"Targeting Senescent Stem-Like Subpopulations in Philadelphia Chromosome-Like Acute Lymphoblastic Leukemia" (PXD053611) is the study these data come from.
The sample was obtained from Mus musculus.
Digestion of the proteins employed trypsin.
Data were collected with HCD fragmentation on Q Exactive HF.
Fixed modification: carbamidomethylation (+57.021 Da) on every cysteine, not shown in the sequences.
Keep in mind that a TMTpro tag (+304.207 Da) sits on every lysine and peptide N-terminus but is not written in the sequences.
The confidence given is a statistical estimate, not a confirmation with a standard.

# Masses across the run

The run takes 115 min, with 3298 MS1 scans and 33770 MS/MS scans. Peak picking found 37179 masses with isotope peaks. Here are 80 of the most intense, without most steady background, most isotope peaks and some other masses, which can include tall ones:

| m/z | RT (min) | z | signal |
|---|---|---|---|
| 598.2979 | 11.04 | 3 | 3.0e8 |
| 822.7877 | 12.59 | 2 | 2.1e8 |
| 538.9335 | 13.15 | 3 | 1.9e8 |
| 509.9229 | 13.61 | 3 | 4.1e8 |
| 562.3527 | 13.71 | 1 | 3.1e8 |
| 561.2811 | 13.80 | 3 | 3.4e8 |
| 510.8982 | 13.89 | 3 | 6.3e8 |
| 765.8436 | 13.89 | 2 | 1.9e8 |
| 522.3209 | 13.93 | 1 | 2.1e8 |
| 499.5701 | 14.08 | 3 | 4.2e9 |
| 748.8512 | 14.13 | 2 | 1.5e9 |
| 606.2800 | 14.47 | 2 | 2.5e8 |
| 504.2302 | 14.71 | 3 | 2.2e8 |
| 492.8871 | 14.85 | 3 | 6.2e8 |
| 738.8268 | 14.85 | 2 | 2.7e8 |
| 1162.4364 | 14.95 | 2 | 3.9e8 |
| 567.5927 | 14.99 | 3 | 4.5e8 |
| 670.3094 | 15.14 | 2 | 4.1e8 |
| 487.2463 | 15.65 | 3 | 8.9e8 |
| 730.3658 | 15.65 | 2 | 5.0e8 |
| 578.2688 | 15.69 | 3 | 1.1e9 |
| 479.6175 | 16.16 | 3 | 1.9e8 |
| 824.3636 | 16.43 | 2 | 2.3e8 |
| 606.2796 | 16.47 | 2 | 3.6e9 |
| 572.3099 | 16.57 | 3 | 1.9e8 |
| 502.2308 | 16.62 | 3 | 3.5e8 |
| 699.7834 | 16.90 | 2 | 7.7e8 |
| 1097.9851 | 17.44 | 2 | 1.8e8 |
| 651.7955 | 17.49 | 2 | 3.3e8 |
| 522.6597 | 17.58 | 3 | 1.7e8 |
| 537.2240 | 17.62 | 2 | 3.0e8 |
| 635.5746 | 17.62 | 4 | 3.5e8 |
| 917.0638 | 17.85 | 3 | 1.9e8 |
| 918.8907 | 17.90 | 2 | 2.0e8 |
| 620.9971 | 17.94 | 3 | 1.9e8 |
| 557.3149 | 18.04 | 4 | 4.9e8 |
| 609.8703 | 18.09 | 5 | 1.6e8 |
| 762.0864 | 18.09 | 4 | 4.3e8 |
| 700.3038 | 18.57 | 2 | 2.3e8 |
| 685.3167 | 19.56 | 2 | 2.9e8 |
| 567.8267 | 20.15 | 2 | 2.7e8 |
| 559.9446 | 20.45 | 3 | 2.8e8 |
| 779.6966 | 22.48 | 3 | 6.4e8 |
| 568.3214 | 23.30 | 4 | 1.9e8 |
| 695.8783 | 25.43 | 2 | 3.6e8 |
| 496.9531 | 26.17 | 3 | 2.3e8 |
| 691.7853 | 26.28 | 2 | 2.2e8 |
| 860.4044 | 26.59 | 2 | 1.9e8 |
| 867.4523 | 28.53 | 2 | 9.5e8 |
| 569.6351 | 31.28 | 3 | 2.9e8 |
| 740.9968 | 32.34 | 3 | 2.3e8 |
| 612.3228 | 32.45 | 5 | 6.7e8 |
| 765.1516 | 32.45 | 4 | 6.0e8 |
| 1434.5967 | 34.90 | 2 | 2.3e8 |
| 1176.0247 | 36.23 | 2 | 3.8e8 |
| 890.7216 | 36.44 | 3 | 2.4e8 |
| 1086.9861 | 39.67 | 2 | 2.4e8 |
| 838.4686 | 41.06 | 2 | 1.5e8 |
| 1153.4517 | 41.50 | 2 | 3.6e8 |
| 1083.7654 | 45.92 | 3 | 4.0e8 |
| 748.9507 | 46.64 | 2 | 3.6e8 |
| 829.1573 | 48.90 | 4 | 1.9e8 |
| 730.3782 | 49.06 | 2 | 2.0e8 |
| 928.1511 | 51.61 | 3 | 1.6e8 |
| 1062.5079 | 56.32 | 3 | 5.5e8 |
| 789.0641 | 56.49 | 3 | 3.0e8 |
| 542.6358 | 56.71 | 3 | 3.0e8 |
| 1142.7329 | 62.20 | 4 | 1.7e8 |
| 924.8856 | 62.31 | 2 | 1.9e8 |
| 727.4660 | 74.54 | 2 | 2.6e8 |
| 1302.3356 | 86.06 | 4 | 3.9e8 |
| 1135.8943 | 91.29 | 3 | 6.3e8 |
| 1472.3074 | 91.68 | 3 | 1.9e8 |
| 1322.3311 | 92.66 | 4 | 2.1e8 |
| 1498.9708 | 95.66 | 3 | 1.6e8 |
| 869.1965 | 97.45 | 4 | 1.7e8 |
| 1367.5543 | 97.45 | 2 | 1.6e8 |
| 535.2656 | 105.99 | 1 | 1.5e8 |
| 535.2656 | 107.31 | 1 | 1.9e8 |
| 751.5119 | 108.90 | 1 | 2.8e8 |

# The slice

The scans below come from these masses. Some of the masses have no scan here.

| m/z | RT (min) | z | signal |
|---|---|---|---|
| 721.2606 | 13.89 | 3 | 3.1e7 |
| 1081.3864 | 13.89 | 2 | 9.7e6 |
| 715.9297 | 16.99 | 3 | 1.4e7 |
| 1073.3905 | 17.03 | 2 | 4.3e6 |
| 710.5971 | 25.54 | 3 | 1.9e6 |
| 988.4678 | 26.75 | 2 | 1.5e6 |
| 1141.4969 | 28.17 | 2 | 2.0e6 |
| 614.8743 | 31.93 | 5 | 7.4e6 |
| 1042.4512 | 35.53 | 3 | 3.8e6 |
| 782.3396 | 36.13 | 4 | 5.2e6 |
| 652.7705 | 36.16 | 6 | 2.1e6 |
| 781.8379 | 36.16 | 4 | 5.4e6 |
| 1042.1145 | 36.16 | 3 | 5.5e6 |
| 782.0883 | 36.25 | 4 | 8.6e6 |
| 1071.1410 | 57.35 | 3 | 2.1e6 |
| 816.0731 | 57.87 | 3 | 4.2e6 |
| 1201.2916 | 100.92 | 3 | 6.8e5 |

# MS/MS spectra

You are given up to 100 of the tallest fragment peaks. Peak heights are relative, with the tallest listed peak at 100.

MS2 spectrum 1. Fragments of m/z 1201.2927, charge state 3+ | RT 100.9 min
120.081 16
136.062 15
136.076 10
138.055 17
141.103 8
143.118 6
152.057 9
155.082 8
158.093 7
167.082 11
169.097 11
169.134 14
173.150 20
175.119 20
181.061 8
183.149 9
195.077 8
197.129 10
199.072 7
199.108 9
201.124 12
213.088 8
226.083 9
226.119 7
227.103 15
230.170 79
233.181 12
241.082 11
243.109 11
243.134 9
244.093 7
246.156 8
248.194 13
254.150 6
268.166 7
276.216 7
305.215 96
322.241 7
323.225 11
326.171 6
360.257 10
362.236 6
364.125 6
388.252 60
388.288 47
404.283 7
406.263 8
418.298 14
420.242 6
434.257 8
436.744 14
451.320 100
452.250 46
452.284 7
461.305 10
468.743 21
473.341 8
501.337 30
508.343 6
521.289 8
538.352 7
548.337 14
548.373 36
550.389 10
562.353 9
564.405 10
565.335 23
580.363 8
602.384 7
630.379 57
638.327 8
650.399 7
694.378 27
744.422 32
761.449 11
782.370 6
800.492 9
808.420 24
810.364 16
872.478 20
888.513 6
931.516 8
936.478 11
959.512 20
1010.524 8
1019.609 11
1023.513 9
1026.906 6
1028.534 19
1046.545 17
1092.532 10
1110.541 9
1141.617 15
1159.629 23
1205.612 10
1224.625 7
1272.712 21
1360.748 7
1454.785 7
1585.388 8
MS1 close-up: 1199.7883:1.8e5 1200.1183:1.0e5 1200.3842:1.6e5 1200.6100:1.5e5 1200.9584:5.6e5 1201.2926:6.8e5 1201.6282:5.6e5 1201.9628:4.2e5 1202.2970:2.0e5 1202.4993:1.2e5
Match: M(+15.99)LENQSSLLS(+79.97)GSSGIFKKDS(+79.97)ASII at M+1
Reliability: 15%
Alternative assignments: M(+15.99)LENQSSLLS(+79.97)GSSGIFKKDSAS(+79.97)II at M+1, 10%; M(+15.99)LENQSSLLSGSS(+79.97)GIFKKDS(+79.97)ASII at M+1, 10%; M(+15.99)LENQSSLLSGS(+79.97)SGIFKKDS(+79.97)ASII at M+1, 10%; anything else, 55%
Too few site-determining ions to place the modification firmly.
Fragment ions for the first candidate: 452.250 [b1] | 565.335 [b2] | 694.378 [b3] | 808.420 [b4] | 936.478 [b5] | 1023.513 [b6] | 1110.541 [b7] | 1019.609 [y7-H3PO4] | 501.337 [b2-CH4SO] | 630.379 [b3-CH4SO] | 744.422 [b4-CH4SO] | 872.478 [b5-CH4SO] | 959.512 [b6-CH4SO] | 1046.545 [b7-CH4SO] | 1092.532 [b7-H2O] | 1159.629 [b8-CH4SO] | 1205.612 [b8-H2O] | 1272.712 [b9-CH4SO] | 120.081 [imm. F] | 305.215 [whole tag]

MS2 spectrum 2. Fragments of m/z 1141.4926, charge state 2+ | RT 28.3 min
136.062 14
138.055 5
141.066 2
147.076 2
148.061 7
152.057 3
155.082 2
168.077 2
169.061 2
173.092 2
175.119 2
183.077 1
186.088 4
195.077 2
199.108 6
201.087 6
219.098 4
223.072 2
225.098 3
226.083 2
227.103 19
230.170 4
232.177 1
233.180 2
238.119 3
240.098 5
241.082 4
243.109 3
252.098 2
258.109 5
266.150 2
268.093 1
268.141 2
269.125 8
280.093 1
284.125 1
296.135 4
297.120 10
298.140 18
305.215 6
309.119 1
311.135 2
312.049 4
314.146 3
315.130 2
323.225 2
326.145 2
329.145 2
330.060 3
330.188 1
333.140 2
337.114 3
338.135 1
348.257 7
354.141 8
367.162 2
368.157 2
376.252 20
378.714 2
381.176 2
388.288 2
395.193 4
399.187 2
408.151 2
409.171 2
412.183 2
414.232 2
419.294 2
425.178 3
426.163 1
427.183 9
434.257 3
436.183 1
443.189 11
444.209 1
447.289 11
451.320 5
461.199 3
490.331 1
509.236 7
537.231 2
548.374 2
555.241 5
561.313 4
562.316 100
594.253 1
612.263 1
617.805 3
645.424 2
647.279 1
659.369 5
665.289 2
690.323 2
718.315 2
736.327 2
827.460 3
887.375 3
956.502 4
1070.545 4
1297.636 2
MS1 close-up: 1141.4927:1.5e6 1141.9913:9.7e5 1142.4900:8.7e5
Match: AADPPAENSS(+79.97)APEAEQGGAE
Reliability: 55%
Alternative assignments: AADPPAENS(+79.97)SAPEAEQGGAE, 45%
Too few site-determining ions to place the modification firmly.
Fragment ions for the first candidate: 148.061 [y1] | 219.098 [y2] | 333.140 [y4] | 461.199 [y5] | 887.375 [y9] | 376.252 [b1] | 447.289 [b2] | 562.316 [b3] | 659.369 [b4] | 827.460 [b6] | 956.502 [b7] | 1070.545 [b8] | 201.087 [y2-H2O] | 258.109 [y3-H2O] | 315.130 [y4-H2O] | 443.189 [y5-H2O] | 1297.636 [b11-H3PO4] | 348.257 [a1] | 419.294 [a2] | 186.088 [internal-QG] | 199.108 [internal-PE-CO] | 227.103 [internal-PE] | 243.109 [internal-QGG] | 266.150 [internal-PPA] | 284.125 [internal-ADP] | 298.140 [internal-PAE] | 311.135 [internal-AEQ-H2O] | 314.146 [internal-QGGA] | 329.145 [internal-AEQ] | 381.176 [internal-ADPP] | 395.193 [internal-PPAE] | 412.183 [internal-PAEN] | 427.183 [internal-PEAE] | 509.236 [internal-PPAEN] | 555.241 [internal-PEAEQ] | 612.263 [internal-PEAEQG] | 305.215 [whole tag]

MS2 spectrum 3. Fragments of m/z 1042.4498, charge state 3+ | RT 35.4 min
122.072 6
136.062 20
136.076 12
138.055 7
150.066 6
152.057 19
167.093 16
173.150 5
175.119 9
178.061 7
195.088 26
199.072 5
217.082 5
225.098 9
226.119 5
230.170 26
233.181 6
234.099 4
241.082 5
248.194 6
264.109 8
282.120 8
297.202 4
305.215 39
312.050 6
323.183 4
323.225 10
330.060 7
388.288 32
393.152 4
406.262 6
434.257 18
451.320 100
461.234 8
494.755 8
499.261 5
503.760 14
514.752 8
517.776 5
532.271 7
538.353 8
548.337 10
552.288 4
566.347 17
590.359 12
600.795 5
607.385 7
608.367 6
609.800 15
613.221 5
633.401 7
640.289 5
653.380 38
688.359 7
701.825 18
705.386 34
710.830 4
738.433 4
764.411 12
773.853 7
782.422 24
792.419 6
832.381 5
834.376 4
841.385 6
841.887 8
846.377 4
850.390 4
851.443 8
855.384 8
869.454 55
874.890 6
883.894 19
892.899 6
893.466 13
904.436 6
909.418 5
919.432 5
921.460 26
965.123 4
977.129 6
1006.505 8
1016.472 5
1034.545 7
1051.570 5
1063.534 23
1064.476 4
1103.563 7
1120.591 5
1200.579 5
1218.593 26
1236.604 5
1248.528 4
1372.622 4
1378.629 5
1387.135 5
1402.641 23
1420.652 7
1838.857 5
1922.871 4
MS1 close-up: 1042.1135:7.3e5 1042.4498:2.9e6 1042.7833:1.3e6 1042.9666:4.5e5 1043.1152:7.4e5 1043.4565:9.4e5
Match: ERDSELS(+79.97)DSDSGY(+79.97)GVGHSESDK at M+1
Reliability: 60%
Alternative assignments: ERDSELS(+79.97)DSDS(+79.97)GYGVGHSESDK at M+1, 30%
Too few site-determining ions to place the modification firmly.
Fragment ions for the first candidate: 451.320 [y1] | 566.347 [y2] | 653.380 [y3] | 782.422 [y4] | 869.454 [y5] | 1006.505 [y6] | 503.760 [y6 2+] | 1063.534 [y7] | 532.271 [y7 2+] | 434.257 [b1] | 590.359 [b2] | 705.386 [b3] | 792.419 [b4] | 921.460 [b5] | 461.234 [b5 2+] | 1034.545 [b6] | 517.776 [b6 2+] | 548.337 [y2-H2O] | 764.411 [y4-H2O] | 851.443 [y5-H2O] | 494.755 [y6-H2O 2+] | 688.359 [b3-NH3] | 904.436 [b5-NH3] | 1103.563 [b7-H3PO4] | 552.288 [b7-H3PO4 2+] | 1218.593 [b8-H3PO4] | 609.800 [b8-H3PO4 2+] | 1420.652 [b10-H3PO4] | 710.830 [b10-H3PO4 2+] | 406.262 [a1] | 893.466 [a5] | 167.093 [internal-GH-CO] | 195.088 [internal-GH] | 199.072 [internal-SE-H2O] | 217.082 [internal-SE] | 225.098 [internal-HS] | 264.109 [internal-GHS-H2O] | 282.120 [internal-GHS] | 136.076 [imm. Y] | 305.215 [whole tag]

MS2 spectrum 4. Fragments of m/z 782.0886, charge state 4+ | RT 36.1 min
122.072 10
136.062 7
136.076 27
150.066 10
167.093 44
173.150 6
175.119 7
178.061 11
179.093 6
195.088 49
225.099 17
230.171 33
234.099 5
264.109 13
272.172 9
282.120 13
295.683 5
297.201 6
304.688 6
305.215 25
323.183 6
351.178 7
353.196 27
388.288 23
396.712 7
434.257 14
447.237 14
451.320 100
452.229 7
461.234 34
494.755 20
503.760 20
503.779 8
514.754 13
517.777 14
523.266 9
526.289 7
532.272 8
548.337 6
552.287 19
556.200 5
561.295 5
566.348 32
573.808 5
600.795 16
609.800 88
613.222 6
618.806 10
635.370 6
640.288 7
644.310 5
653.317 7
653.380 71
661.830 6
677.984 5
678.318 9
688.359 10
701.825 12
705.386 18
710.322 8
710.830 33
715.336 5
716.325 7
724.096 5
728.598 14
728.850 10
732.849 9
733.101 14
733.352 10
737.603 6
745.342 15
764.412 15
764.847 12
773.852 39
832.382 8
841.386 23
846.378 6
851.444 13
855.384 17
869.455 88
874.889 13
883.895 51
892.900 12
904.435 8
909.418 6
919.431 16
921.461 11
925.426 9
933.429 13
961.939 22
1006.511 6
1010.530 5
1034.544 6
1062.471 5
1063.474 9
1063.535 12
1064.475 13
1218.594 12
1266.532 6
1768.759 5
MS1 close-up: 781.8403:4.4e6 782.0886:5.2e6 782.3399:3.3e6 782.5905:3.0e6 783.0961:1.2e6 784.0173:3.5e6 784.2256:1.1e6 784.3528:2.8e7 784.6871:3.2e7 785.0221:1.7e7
Match: ERDSELS(+79.97)DSDS(+79.97)GYGVGHSESDK at M+1
Reliability: 55%
Alternative assignments: ERDSELS(+79.97)DSDSGY(+79.97)GVGHSESDK at M+1, 30%; ERDSELSDS(+79.97)DS(+79.97)GYGVGHSESDK at M+1, 5%
Too few site-determining ions to place the modification firmly.
Fragment ions for the first candidate: 451.320 [y1] | 566.348 [y2] | 653.380 [y3] | 869.455 [y5] | 1006.511 [y6] | 503.760 [y6 2+] | 1063.535 [y7] | 532.272 [y7 2+] | 434.257 [b1] | 295.683 [b2 2+] | 705.386 [b3] | 353.196 [b3 2+] | 396.712 [b4 2+] | 921.461 [b5] | 461.234 [b5 2+] | 1034.544 [b6] | 517.777 [b6 2+] | 548.337 [y2-H2O] | 635.370 [y3-H2O] | 764.412 [y4-H2O] | 851.444 [y5-H2O] | 494.755 [y6-H2O 2+] | 523.266 [y7-H2O 2+] | 688.359 [b3-NH3] | 904.435 [b5-NH3] | 452.229 [b5-H2O 2+] | 552.287 [b7-H3PO4 2+] | 1218.594 [b8-H3PO4] | 609.800 [b8-H3PO4 2+] | 653.317 [b9-H3PO4 2+] | 710.830 [b10-H3PO4 2+] | 167.093 [internal-GH-CO] | 195.088 [internal-GH] | 225.099 [internal-HS] | 264.109 [internal-GHS-H2O] | 282.120 [internal-GHS] | 351.178 [internal-GVGH] | 136.076 [imm. Y] | 305.215 [whole tag]

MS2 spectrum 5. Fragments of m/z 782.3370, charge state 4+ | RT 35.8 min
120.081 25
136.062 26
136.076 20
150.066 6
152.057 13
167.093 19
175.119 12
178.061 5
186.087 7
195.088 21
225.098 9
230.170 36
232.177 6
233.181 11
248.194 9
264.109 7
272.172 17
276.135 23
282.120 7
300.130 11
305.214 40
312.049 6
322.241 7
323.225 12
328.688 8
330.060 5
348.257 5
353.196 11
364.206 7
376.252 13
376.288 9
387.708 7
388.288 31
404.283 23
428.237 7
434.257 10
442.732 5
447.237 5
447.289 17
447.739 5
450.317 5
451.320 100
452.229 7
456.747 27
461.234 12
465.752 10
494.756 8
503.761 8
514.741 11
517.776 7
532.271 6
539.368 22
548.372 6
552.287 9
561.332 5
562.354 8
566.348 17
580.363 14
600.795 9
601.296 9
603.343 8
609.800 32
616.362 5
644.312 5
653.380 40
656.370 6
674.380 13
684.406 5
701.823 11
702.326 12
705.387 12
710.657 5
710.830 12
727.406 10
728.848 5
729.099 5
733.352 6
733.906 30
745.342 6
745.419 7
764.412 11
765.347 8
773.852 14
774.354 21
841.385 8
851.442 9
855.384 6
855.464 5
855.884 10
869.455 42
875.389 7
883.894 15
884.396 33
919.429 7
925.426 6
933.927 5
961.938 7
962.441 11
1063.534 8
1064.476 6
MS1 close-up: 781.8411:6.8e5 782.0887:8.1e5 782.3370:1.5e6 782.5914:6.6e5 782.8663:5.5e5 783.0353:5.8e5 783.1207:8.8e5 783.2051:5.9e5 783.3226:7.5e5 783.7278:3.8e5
Match: ERDSELS(+79.97)DSDS(+79.97)GYGVGHSESDK at M+2
Reliability: 30%
Alternative assignments: ERDS(+79.97)ELSDSDS(+79.97)GYGVGHSESDK at M+2, 20%; ERDS(+79.97)ELSDSDSGY(+79.97)GVGHSESDK at M+2, 20%; ERDSELS(+79.97)DSDSGY(+79.97)GVGHSESDK at M+2, 20%
Too few site-determining ions to place the modification firmly.
Fragment ions for the first candidate: 451.320 [y1] | 566.348 [y2] | 653.380 [y3] | 869.455 [y5] | 503.761 [y6 2+] | 1063.534 [y7] | 532.271 [y7 2+] | 434.257 [b1] | 705.387 [b3] | 353.196 [b3 2+] | 461.234 [b5 2+] | 517.776 [b6 2+] | 764.412 [y4-H2O] | 851.442 [y5-H2O] | 494.756 [y6-H2O 2+] | 387.708 [b4-H2O 2+] | 452.229 [b5-H2O 2+] | 552.287 [b7-H3PO4 2+] | 609.800 [b8-H3PO4 2+] | 710.830 [b10-H3PO4 2+] | 264.109 [internal-GHS-H2O] | 282.120 [internal-GHS] | 136.076 [imm. Y] | 305.214 [whole tag]

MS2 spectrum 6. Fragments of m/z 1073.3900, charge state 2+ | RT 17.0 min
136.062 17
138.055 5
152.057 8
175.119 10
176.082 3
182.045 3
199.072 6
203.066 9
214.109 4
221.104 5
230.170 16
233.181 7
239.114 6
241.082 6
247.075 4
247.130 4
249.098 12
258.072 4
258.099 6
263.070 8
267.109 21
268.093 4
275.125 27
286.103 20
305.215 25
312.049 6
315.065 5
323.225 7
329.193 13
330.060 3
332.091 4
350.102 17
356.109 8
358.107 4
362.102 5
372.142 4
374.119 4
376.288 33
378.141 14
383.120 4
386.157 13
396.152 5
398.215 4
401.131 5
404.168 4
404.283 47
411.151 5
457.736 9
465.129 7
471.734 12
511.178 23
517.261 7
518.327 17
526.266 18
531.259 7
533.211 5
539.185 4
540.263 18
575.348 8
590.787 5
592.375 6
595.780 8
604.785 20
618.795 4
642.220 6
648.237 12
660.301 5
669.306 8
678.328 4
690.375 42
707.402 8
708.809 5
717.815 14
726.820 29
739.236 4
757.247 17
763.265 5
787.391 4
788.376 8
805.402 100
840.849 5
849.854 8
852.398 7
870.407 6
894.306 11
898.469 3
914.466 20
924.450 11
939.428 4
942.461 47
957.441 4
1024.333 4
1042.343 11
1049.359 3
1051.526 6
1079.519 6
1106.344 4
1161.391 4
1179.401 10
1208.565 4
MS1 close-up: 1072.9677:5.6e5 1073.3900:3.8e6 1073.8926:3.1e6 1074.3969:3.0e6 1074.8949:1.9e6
Match: VNGDDHHEEDMDM(+15.99)S(+79.97)D
Reliability: 99%
Fragment ions: 404.283 [b1] | 518.327 [b2] | 575.348 [b3] | 690.375 [b4] | 805.402 [b5] | 942.461 [b6] | 1079.519 [b7] | 540.263 [b7 2+] | 1208.565 [b8] | 604.785 [b8 2+] | 669.306 [b9 2+] | 726.820 [b10 2+] | 849.854 [b12 2+] | 203.066 [y2-H3PO4] | 350.102 [y3-H3PO4] | 465.129 [y4-H3PO4] | 1106.344 [y9-H3PO4] | 787.391 [b5-H2O] | 788.376 [b5-NH3] | 924.450 [b6-H2O] | 531.259 [b7-H2O 2+] | 595.780 [b8-H2O 2+] | 660.301 [b9-H2O 2+] | 717.815 [b10-H2O 2+] | 840.849 [b12-H2O 2+] | 376.288 [a1] | 914.466 [a6] | 1051.526 [a7] | 239.114 [internal-HE-CO] | 247.075 [internal-DM] | 247.130 [internal-HH-CO] | 249.098 [internal-HE-H2O] | 263.070 [internal-DM(+15.99)] | 267.109 [internal-HE] | 275.125 [internal-HH] | 356.109 [internal-EED-H2O] | 362.102 [internal-DMD] | 374.119 [internal-EED] | 378.141 [internal-HEE-H2O] | 386.157 [internal-HHE-H2O] | 396.152 [internal-HEE] | 404.168 [internal-HHE] | 511.178 [internal-HEED] | 533.211 [internal-HHEE] | 305.215 [whole tag]

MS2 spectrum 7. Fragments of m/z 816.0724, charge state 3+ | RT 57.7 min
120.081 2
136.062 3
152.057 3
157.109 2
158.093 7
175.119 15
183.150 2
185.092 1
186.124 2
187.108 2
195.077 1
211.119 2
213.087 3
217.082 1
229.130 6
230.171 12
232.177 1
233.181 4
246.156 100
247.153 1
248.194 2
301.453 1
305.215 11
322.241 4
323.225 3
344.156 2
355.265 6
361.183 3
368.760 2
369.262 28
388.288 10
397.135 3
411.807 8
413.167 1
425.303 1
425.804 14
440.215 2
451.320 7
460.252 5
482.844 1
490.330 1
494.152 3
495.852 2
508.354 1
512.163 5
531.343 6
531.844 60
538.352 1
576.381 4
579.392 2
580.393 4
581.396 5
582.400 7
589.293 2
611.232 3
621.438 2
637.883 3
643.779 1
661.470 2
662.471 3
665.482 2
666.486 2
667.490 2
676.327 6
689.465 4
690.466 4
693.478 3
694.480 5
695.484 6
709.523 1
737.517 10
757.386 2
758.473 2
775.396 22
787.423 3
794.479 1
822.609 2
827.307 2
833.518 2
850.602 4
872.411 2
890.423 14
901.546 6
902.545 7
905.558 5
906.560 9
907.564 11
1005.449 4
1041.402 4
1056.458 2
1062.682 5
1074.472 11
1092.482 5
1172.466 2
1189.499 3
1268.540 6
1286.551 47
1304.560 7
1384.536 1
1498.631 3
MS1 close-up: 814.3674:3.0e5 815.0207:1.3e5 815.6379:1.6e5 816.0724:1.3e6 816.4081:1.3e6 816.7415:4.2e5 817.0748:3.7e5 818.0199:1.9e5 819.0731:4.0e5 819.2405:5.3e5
Match: KIPDPDS(+79.97)DDVSEVDAR
Reliability: 99%
Fragment ions: 175.119 [y1] | 246.156 [y2] | 361.183 [y3] | 460.252 [y4] | 589.293 [y5] | 676.327 [y6] | 775.396 [y7] | 890.423 [y8] | 1005.449 [y9] | 1384.536 [y12] | 737.517 [b1] | 369.262 [b1 2+] | 850.602 [b2] | 425.804 [b2 2+] | 1062.682 [b4] | 531.844 [b4 2+] | 637.883 [b6 2+] | 157.109 [y1-H2O] | 158.093 [y1-NH3] | 229.130 [y2-NH3] | 344.156 [y3-NH3] | 757.386 [y7-H2O] | 872.411 [y8-H2O] | 1074.472 [y10-H3PO4] | 1189.499 [y11-H3PO4] | 1286.551 [y12-H3PO4] | 643.779 [y12-H3PO4 2+] | 1498.631 [y14-H3PO4] | 787.423 [b9-H3PO4 2+] | 709.523 [a1] | 822.609 [a2] | 185.092 [internal-PD-CO] | 187.108 [internal-VS] | 213.087 [internal-PD] | 217.082 [internal-SE] | 305.215 [whole tag]

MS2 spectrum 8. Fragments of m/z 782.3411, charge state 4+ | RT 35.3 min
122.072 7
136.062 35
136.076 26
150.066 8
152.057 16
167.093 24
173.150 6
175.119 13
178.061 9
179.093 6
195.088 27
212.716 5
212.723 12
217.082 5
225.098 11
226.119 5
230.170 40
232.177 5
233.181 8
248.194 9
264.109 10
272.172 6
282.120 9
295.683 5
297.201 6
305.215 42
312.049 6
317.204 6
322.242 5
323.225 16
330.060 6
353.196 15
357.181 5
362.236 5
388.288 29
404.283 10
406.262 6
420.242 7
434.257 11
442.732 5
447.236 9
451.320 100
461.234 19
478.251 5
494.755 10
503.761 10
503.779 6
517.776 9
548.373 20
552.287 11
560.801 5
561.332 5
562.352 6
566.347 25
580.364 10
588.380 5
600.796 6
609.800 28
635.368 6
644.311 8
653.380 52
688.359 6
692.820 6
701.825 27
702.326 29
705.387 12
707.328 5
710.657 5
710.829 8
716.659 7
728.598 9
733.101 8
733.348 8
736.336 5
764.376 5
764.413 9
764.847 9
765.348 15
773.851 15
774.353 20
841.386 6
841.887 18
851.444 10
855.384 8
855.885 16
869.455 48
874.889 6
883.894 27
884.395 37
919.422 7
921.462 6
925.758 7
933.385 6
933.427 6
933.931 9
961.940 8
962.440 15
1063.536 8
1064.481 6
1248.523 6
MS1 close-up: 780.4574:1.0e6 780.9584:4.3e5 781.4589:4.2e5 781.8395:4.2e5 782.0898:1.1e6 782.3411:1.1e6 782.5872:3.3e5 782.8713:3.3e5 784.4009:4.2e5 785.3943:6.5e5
Match: ERDSELS(+79.97)DSDS(+79.97)GYGVGHSESDK at M+2
Reliability: 55%
Alternative assignments: ERDSELS(+79.97)DSDSGY(+79.97)GVGHSESDK at M+2, 30%; ERDSELS(+79.97)DS(+79.97)DSGYGVGHSESDK at M+2, 10%
Too few site-determining ions to place the modification firmly.
Fragment ions for the first candidate: 451.320 [y1] | 566.347 [y2] | 653.380 [y3] | 869.455 [y5] | 503.761 [y6 2+] | 1063.536 [y7] | 434.257 [b1] | 295.683 [b2 2+] | 705.387 [b3] | 353.196 [b3 2+] | 921.462 [b5] | 461.234 [b5 2+] | 517.776 [b6 2+] | 635.368 [y3-H2O] | 764.413 [y4-H2O] | 851.444 [y5-H2O] | 494.755 [y6-H2O 2+] | 688.359 [b3-NH3] | 552.287 [b7-H3PO4 2+] | 609.800 [b8-H3PO4 2+] | 710.829 [b10-H3PO4 2+] | 406.262 [a1] | 264.109 [internal-GHS-H2O] | 282.120 [internal-GHS] | 136.076 [imm. Y] | 305.215 [whole tag]

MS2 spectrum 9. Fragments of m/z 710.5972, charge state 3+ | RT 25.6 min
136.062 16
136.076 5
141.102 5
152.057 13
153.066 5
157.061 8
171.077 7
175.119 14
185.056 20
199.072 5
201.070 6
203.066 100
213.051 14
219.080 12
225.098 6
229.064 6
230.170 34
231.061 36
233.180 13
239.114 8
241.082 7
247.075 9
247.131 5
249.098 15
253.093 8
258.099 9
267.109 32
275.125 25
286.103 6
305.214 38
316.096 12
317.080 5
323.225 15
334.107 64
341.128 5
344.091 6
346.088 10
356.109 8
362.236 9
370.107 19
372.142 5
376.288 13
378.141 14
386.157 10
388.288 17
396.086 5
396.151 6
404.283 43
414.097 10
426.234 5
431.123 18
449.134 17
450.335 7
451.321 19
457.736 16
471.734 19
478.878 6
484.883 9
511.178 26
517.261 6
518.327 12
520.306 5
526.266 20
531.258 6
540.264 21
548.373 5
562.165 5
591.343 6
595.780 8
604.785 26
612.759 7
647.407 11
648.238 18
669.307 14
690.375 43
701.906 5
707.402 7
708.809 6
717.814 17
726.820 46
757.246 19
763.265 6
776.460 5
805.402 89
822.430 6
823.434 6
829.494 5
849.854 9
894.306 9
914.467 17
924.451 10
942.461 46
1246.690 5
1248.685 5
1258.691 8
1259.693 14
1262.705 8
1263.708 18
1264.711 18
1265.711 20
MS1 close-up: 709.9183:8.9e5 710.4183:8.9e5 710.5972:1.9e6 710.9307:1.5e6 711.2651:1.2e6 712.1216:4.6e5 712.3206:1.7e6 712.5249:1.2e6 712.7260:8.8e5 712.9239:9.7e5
Against scan 6, this peptide measures about 16.00 Da lighter. Shared peaks include scan 6's b4, b5, b6, b7 2+, b8 2+, b9 2+, b10 2+ and b12 2+.
Match: VNGDDHHEEDMDMS(+79.97)D
Reliability: 99%
Fragment ions: 404.283 [b1] | 518.327 [b2] | 690.375 [b4] | 805.402 [b5] | 942.461 [b6] | 471.734 [b6 2+] | 540.264 [b7 2+] | 604.785 [b8 2+] | 669.307 [b9 2+] | 726.820 [b10 2+] | 849.854 [b12 2+] | 203.066 [y2-H3PO4] | 334.107 [y3-H3PO4] | 449.134 [y4-H3PO4] | 924.451 [b6-H2O] | 531.258 [b7-H2O 2+] | 595.780 [b8-H2O 2+] | 717.814 [b10-H2O 2+] | 376.288 [a1] | 914.467 [a6] | 378.141 [internal-HEE-H2O] | 396.151 [internal-HEE] | 511.178 [internal-HEED] | 305.214 [whole tag]

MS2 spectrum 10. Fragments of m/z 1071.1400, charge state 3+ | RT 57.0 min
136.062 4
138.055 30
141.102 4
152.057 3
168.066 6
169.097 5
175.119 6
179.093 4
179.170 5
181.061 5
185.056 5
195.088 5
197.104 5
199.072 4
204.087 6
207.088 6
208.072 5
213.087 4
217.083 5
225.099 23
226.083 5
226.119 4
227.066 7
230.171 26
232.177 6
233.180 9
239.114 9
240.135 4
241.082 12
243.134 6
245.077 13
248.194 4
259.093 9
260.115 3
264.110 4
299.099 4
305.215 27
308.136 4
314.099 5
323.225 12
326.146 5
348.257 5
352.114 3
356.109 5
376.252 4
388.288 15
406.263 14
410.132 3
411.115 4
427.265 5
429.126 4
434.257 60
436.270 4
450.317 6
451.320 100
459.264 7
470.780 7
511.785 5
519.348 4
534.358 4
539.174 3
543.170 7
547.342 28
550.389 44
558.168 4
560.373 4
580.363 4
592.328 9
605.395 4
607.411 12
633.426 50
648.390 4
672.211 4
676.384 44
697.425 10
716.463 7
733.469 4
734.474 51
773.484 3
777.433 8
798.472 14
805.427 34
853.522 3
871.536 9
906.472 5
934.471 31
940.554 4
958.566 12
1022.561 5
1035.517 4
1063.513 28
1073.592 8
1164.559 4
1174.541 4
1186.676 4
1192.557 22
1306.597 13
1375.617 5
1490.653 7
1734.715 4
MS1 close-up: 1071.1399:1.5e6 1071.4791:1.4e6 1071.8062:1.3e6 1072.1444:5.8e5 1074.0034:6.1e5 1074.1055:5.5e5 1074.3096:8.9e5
Match: ELEEEEENS(+79.97)DEDELDSHTM(+15.99)VK
Reliability: 99%
Fragment ions: 451.320 [y1] | 550.389 [y2] | 697.425 [y3] | 798.472 [y4] | 1022.561 [y6] | 511.785 [y6 2+] | 434.257 [b1] | 547.342 [b2] | 676.384 [b3] | 805.427 [b4] | 934.471 [b5] | 1063.513 [b6] | 1192.557 [b7] | 1306.597 [b8] | 633.426 [y3-CH4SO] | 734.474 [y4-CH4SO] | 871.536 [y5-CH4SO] | 459.264 [y5-H2O 2+] | 958.566 [y6-CH4SO] | 1073.592 [y7-CH4SO] | 1186.676 [y8-CH4SO] | 1174.541 [b7-H2O] | 1375.617 [b9-H3PO4] | 1490.653 [b10-H3PO4] | 1734.715 [b12-H3PO4] | 406.263 [a1] | 519.348 [a2] | 648.390 [a3] | 777.433 [a4] | 906.472 [a5] | 1035.517 [a6] | 1164.559 [a7] | 197.104 [internal-SH-CO] | 207.088 [internal-SH-H2O] | 217.083 [internal-DE-CO] | 225.099 [internal-SH] | 227.066 [internal-DE-H2O] | 239.114 [internal-HT] | 241.082 [internal-EE-H2O] | 243.134 [internal-LE] | 245.077 [internal-DE] | 259.093 [internal-EE] | 308.136 [internal-SHT-H2O] | 326.146 [internal-SHT] | 305.215 [whole tag]

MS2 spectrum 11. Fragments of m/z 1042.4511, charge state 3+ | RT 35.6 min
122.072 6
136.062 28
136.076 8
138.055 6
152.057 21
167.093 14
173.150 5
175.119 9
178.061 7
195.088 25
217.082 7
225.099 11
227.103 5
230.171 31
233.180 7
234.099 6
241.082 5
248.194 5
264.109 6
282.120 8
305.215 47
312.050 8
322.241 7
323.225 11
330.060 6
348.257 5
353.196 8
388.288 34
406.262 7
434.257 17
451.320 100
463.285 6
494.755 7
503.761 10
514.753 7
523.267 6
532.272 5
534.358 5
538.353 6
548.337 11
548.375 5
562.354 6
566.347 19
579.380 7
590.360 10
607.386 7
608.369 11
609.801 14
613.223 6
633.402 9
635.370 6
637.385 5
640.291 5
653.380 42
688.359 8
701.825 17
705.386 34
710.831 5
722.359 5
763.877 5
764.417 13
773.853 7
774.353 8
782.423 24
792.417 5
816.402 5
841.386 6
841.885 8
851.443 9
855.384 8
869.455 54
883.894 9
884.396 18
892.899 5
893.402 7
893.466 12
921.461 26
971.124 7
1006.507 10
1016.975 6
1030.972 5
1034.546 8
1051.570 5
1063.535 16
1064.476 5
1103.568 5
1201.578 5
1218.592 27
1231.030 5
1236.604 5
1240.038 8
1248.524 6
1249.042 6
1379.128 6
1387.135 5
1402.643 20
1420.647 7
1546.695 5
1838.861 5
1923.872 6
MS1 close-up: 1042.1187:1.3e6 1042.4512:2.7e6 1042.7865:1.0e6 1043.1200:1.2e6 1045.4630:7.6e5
Match: ERDSELS(+79.97)DSDS(+79.97)GYGVGHSESDK at M+1
Reliability: 40%
Alternative assignments: ERDSELS(+79.97)DSDSGY(+79.97)GVGHSESDK at M+1, 35%; ERDSELSDS(+79.97)DS(+79.97)GYGVGHSESDK at M+1, 10%; ERDSELSDS(+79.97)DSGY(+79.97)GVGHSESDK at M+1, 10%
Too few site-determining ions to place the modification firmly.
Fragment ions for the first candidate: 451.320 [y1] | 566.347 [y2] | 653.380 [y3] | 782.423 [y4] | 869.455 [y5] | 1006.507 [y6] | 503.761 [y6 2+] | 1063.535 [y7] | 532.272 [y7 2+] | 434.257 [b1] | 590.360 [b2] | 705.386 [b3] | 353.196 [b3 2+] | 792.417 [b4] | 921.461 [b5] | 1034.546 [b6] | 548.337 [y2-H2O] | 635.370 [y3-H2O] | 764.417 [y4-H2O] | 851.443 [y5-H2O] | 494.755 [y6-H2O 2+] | 523.267 [y7-H2O 2+] | 688.359 [b3-NH3] | 1103.568 [b7-H3PO4] | 1218.592 [b8-H3PO4] | 609.801 [b8-H3PO4 2+] | 1420.647 [b10-H3PO4] | 710.831 [b10-H3PO4 2+] | 406.262 [a1] | 893.466 [a5] | 167.093 [internal-GH-CO] | 195.088 [internal-GH] | 217.082 [internal-SE] | 225.099 [internal-HS] | 264.109 [internal-GHS-H2O] | 282.120 [internal-GHS] | 136.076 [imm. Y] | 305.215 [whole tag]

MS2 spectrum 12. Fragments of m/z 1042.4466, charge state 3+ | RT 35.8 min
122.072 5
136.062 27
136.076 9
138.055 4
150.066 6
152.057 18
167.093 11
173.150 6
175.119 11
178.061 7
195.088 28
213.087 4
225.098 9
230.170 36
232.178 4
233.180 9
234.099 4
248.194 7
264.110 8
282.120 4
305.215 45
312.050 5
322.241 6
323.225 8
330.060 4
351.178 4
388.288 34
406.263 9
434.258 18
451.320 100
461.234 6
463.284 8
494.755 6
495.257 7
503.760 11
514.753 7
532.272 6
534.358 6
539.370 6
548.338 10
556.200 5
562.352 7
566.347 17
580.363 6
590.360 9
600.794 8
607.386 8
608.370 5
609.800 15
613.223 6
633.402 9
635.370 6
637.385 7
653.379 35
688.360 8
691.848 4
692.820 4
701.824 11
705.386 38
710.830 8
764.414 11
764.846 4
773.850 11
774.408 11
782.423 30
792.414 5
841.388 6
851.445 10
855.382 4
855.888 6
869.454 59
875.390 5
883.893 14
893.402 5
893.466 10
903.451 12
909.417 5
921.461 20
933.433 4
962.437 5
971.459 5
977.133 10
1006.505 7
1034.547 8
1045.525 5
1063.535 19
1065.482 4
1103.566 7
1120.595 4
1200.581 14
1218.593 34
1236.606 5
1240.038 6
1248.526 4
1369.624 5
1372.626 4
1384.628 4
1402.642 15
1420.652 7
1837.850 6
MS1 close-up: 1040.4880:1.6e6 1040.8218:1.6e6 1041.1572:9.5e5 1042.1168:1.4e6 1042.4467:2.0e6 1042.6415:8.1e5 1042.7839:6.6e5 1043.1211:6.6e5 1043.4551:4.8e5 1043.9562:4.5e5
Match: ERDSELS(+79.97)DSDS(+79.97)GYGVGHSESDK at M+1
Reliability: 75%
Alternative assignments: ERDSELS(+79.97)DSDSGY(+79.97)GVGHSESDK at M+1, 10%; ERDSELSDS(+79.97)DS(+79.97)GYGVGHSESDK at M+1, 10%
Too few site-determining ions to place the modification firmly.
Fragment ions for the first candidate: 451.320 [y1] | 566.347 [y2] | 653.379 [y3] | 782.423 [y4] | 869.454 [y5] | 1006.505 [y6] | 503.760 [y6 2+] | 1063.535 [y7] | 532.272 [y7 2+] | 691.848 [y10 2+] | 434.258 [b1] | 590.360 [b2] | 705.386 [b3] | 792.414 [b4] | 921.461 [b5] | 461.234 [b5 2+] | 1034.547 [b6] | 548.338 [y2-H2O] | 635.370 [y3-H2O] | 764.414 [y4-H2O] | 851.445 [y5-H2O] | 494.755 [y6-H2O 2+] | 1045.525 [y7-H2O] | 688.360 [b3-NH3] | 774.408 [b4-H2O] | 903.451 [b5-H2O] | 1103.566 [b7-H3PO4] | 1218.593 [b8-H3PO4] | 609.800 [b8-H3PO4 2+] | 1420.652 [b10-H3PO4] | 710.830 [b10-H3PO4 2+] | 406.263 [a1] | 893.466 [a5] | 167.093 [internal-GH-CO] | 195.088 [internal-GH] | 225.098 [internal-HS] | 264.110 [internal-GHS-H2O] | 282.120 [internal-GHS] | 351.178 [internal-GVGH] | 136.076 [imm. Y] | 305.215 [whole tag] | 495.257 [y6-H2O 2+ isotope]

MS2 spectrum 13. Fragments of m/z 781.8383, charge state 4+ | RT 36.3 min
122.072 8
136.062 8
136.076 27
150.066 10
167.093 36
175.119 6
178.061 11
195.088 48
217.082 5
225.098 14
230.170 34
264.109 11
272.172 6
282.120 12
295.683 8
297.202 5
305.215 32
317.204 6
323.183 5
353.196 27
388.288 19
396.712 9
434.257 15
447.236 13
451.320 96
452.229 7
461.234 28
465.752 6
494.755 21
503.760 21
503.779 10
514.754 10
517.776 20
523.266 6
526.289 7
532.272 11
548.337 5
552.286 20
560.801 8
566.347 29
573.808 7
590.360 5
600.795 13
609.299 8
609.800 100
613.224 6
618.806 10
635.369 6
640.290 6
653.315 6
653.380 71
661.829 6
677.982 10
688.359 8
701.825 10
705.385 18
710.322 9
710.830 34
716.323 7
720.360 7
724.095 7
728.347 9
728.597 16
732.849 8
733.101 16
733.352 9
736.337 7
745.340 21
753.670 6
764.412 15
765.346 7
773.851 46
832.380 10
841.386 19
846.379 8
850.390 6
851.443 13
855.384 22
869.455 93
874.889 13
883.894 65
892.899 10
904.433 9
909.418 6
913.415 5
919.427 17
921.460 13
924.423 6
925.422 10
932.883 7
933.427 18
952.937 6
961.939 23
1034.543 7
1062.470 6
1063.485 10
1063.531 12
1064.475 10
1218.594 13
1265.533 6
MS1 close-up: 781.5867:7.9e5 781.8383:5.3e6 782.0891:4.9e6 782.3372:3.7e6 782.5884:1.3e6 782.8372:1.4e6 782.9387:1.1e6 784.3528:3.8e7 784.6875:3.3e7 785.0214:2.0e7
Match: ERDSELS(+79.97)DSDS(+79.97)GYGVGHSESDK
Reliability: 90%
Fragment ions: 451.320 [y1] | 566.347 [y2] | 653.380 [y3] | 869.455 [y5] | 503.760 [y6 2+] | 1063.531 [y7] | 532.272 [y7 2+] | 720.360 [y11 2+] | 434.257 [b1] | 590.360 [b2] | 295.683 [b2 2+] | 705.385 [b3] | 353.196 [b3 2+] | 396.712 [b4 2+] | 921.460 [b5] | 461.234 [b5 2+] | 1034.543 [b6] | 517.776 [b6 2+] | 548.337 [y2-H2O] | 635.369 [y3-H2O] | 764.412 [y4-H2O] | 851.443 [y5-H2O] | 494.755 [y6-H2O 2+] | 523.266 [y7-H2O 2+] | 913.415 [y15-H3PO4 2+] | 688.359 [b3-NH3] | 904.433 [b5-NH3] | 452.229 [b5-H2O 2+] | 552.286 [b7-H3PO4 2+] | 1218.594 [b8-H3PO4] | 609.800 [b8-H3PO4 2+] | 653.315 [b9-H3PO4 2+] | 710.830 [b10-H3PO4 2+] | 932.883 [b14-H3PO4 2+] | 167.093 [internal-GH-CO] | 195.088 [internal-GH] | 217.082 [internal-SE] | 225.098 [internal-HS] | 264.109 [internal-GHS-H2O] | 282.120 [internal-GHS] | 136.076 [imm. Y] | 305.215 [whole tag]

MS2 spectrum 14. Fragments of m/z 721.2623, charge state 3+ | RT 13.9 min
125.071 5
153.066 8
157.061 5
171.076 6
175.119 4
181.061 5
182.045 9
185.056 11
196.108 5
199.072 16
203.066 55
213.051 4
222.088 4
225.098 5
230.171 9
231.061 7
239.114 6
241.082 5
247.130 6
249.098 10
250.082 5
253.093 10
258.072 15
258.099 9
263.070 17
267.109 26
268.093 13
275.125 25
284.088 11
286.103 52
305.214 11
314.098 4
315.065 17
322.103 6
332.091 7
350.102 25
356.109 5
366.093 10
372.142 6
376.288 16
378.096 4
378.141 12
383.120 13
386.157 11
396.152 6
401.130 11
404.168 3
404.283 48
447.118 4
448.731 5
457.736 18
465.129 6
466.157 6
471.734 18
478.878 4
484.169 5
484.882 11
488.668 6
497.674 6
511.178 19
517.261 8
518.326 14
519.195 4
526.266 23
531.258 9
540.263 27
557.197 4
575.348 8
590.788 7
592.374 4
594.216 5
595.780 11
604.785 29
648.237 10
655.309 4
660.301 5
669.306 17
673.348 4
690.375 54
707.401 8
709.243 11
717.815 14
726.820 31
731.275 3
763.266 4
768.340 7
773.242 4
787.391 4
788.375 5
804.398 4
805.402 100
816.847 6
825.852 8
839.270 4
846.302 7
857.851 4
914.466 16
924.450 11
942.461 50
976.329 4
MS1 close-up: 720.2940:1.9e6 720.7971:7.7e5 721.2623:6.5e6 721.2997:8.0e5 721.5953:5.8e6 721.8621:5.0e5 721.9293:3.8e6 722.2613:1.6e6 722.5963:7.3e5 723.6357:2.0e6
Against scan 6, the neutral mass is about 16.00 Da heavier. The peaks in common include that scan's b3, b4, b5, b6, b7 2+, b8 2+, b9 2+ and b10 2+. Moved by the same mass, divided by the ion's charge: that scan's b12 2+ to 857.851.
Match: VNGDDHHEEDM(+15.99)DM(+15.99)S(+79.97)D
Reliability: 99%
Fragment ions: 404.283 [b1] | 518.326 [b2] | 575.348 [b3] | 690.375 [b4] | 805.402 [b5] | 942.461 [b6] | 471.734 [b6 2+] | 540.263 [b7 2+] | 604.785 [b8 2+] | 669.306 [b9 2+] | 726.820 [b10 2+] | 857.851 [b12 2+] | 203.066 [y2-H3PO4] | 350.102 [y3-H3PO4] | 465.129 [y4-H3PO4] | 673.348 [b4-NH3] | 787.391 [b5-H2O] | 788.375 [b5-NH3] | 924.450 [b6-H2O] | 531.258 [b7-H2O 2+] | 595.780 [b8-H2O 2+] | 660.301 [b9-H2O 2+] | 717.815 [b10-H2O 2+] | 376.288 [a1] | 914.466 [a6] | 225.098 [internal-DH-CO] | 231.061 [internal-DD] | 239.114 [internal-HE-CO] | 247.130 [internal-HH-CO] | 249.098 [internal-HE-H2O] | 253.093 [internal-DH] | 263.070 [internal-DM(+15.99)] | 267.109 [internal-HE] | 275.125 [internal-HH] | 378.096 [internal-DM(+15.99)D] | 378.141 [internal-HEE-H2O] | 386.157 [internal-HHE-H2O] | 396.152 [internal-HEE] | 404.168 [internal-HHE] | 511.178 [internal-HEED] | 519.195 [internal-DHHE] | 305.214 [whole tag]

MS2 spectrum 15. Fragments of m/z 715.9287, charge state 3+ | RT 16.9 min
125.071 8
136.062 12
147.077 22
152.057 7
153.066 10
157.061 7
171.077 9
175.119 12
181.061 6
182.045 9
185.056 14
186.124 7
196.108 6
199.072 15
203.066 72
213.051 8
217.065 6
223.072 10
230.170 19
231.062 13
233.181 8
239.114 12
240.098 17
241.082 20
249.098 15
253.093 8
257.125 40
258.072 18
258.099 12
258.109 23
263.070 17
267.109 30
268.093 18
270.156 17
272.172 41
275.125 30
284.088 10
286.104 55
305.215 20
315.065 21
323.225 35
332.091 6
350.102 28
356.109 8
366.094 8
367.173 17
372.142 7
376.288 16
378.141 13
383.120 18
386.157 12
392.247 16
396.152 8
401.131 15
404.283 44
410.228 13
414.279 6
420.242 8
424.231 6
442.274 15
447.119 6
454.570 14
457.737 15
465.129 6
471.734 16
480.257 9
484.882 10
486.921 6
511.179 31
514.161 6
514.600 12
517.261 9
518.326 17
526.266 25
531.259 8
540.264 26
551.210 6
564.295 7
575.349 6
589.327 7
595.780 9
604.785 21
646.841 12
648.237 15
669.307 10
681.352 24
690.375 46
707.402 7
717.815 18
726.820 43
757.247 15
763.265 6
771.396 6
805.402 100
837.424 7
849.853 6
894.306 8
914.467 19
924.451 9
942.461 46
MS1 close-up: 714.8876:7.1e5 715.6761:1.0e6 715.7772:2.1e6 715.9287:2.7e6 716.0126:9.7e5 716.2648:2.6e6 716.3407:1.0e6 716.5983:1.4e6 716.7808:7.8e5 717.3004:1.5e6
The same neutral mass as scan 6, at another charge and at about the same time. Recurring here: that scan's b4, b5, b6, b7 2+, b8 2+, b9 2+, b10 2+ and b12 2+.
Match: VNGDDHHEEDMDM(+15.99)S(+79.97)D
Reliability: 99%
Fragment ions: 404.283 [b1] | 518.326 [b2] | 575.349 [b3] | 690.375 [b4] | 805.402 [b5] | 942.461 [b6] | 471.734 [b6 2+] | 540.264 [b7 2+] | 604.785 [b8 2+] | 669.307 [b9 2+] | 726.820 [b10 2+] | 849.853 [b12 2+] | 203.066 [y2-H3PO4] | 350.102 [y3-H3PO4] | 465.129 [y4-H3PO4] | 924.451 [b6-H2O] | 531.259 [b7-H2O 2+] | 595.780 [b8-H2O 2+] | 717.815 [b10-H2O 2+] | 376.288 [a1] | 914.467 [a6] | 378.141 [internal-HEE-H2O] | 396.152 [internal-HEE] | 511.179 [internal-HEED] | 305.215 [whole tag]

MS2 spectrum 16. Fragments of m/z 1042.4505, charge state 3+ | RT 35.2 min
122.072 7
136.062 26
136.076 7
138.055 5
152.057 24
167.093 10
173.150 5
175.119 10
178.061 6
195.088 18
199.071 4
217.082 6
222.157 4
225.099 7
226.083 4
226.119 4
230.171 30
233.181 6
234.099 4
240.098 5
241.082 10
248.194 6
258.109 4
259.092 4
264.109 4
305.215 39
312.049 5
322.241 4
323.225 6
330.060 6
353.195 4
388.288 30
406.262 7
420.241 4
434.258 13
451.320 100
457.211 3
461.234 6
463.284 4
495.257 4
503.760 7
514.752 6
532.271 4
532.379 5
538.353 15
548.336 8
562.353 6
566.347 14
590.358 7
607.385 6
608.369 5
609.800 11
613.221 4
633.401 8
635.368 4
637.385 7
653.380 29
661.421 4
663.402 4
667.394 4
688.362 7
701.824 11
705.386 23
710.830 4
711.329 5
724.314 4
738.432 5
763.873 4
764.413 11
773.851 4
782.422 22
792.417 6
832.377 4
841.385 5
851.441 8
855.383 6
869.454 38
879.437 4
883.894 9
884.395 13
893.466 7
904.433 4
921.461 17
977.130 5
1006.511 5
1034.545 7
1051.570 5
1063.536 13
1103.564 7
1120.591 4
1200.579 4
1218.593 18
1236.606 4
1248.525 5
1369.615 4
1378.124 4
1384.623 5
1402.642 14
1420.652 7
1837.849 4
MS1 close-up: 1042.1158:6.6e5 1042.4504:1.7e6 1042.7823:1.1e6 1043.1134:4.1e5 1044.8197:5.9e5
Match: ERDSELS(+79.97)DSDSGY(+79.97)GVGHSESDK at M+1
Reliability: 45%
Alternative assignments: ERDSELS(+79.97)DSDS(+79.97)GYGVGHSESDK at M+1, 30%; ERDSELSDS(+79.97)DSGY(+79.97)GVGHSESDK at M+1, 10%; ERDSELSDS(+79.97)DS(+79.97)GYGVGHSESDK at M+1, 10%
Too few site-determining ions to place the modification firmly.
Fragment ions for the first candidate: 451.320 [y1] | 566.347 [y2] | 653.380 [y3] | 782.422 [y4] | 869.454 [y5] | 1006.511 [y6] | 503.760 [y6 2+] | 1063.536 [y7] | 532.271 [y7 2+] | 434.258 [b1] | 590.358 [b2] | 705.386 [b3] | 353.195 [b3 2+] | 792.417 [b4] | 921.461 [b5] | 461.234 [b5 2+] | 1034.545 [b6] | 548.336 [y2-H2O] | 635.368 [y3-H2O] | 764.413 [y4-H2O] | 851.441 [y5-H2O] | 688.362 [b3-NH3] | 904.433 [b5-NH3] | 1103.564 [b7-H3PO4] | 1218.593 [b8-H3PO4] | 609.800 [b8-H3PO4 2+] | 1420.652 [b10-H3PO4] | 710.830 [b10-H3PO4 2+] | 406.262 [a1] | 893.466 [a5] | 167.093 [internal-GH-CO] | 195.088 [internal-GH] | 199.071 [internal-SE-H2O] | 217.082 [internal-SE] | 225.099 [internal-HS] | 136.076 [imm. Y] | 305.215 [whole tag] | 711.329 [b10-H3PO4 2+ isotope]

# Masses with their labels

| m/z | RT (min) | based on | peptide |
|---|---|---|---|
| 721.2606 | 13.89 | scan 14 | VNGDDHHEEDM(+15.99)DM(+15.99)S(+79.97)D |
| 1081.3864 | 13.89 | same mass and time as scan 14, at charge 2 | VNGDDHHEEDM(+15.99)DM(+15.99)S(+79.97)D |
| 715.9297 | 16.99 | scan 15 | VNGDDHHEEDMDM(+15.99)S(+79.97)D |
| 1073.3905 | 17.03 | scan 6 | VNGDDHHEEDMDM(+15.99)S(+79.97)D |
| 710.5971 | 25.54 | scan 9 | VNGDDHHEEDMDMS(+79.97)D |
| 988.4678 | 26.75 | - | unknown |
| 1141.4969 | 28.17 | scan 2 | AADPPAENSS(+79.97)APEAEQGGAE (site uncertain) |
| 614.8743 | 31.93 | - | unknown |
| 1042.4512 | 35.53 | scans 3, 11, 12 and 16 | ERDSELS(+79.97)DSDS(+79.97)GYGVGHSESDK at M+1 (site uncertain) |
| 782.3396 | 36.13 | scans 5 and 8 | ERDSELS(+79.97)DSDS(+79.97)GYGVGHSESDK at M+2 (site uncertain) |
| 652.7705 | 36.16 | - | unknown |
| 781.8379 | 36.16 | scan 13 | ERDSELS(+79.97)DSDS(+79.97)GYGVGHSESDK |
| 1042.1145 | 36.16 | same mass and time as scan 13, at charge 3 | ERDSELS(+79.97)DSDS(+79.97)GYGVGHSESDK |
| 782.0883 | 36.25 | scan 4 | ERDSELS(+79.97)DSDS(+79.97)GYGVGHSESDK at M+1 (site uncertain) |
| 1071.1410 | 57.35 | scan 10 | ELEEEEENS(+79.97)DEDELDSHTM(+15.99)VK |
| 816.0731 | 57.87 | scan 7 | KIPDPDS(+79.97)DDVSEVDAR |
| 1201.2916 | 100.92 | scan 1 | M(+15.99)LENQSSLLS(+79.97)GSSGIFKKDS(+79.97)ASII at M+1 (only a guess) |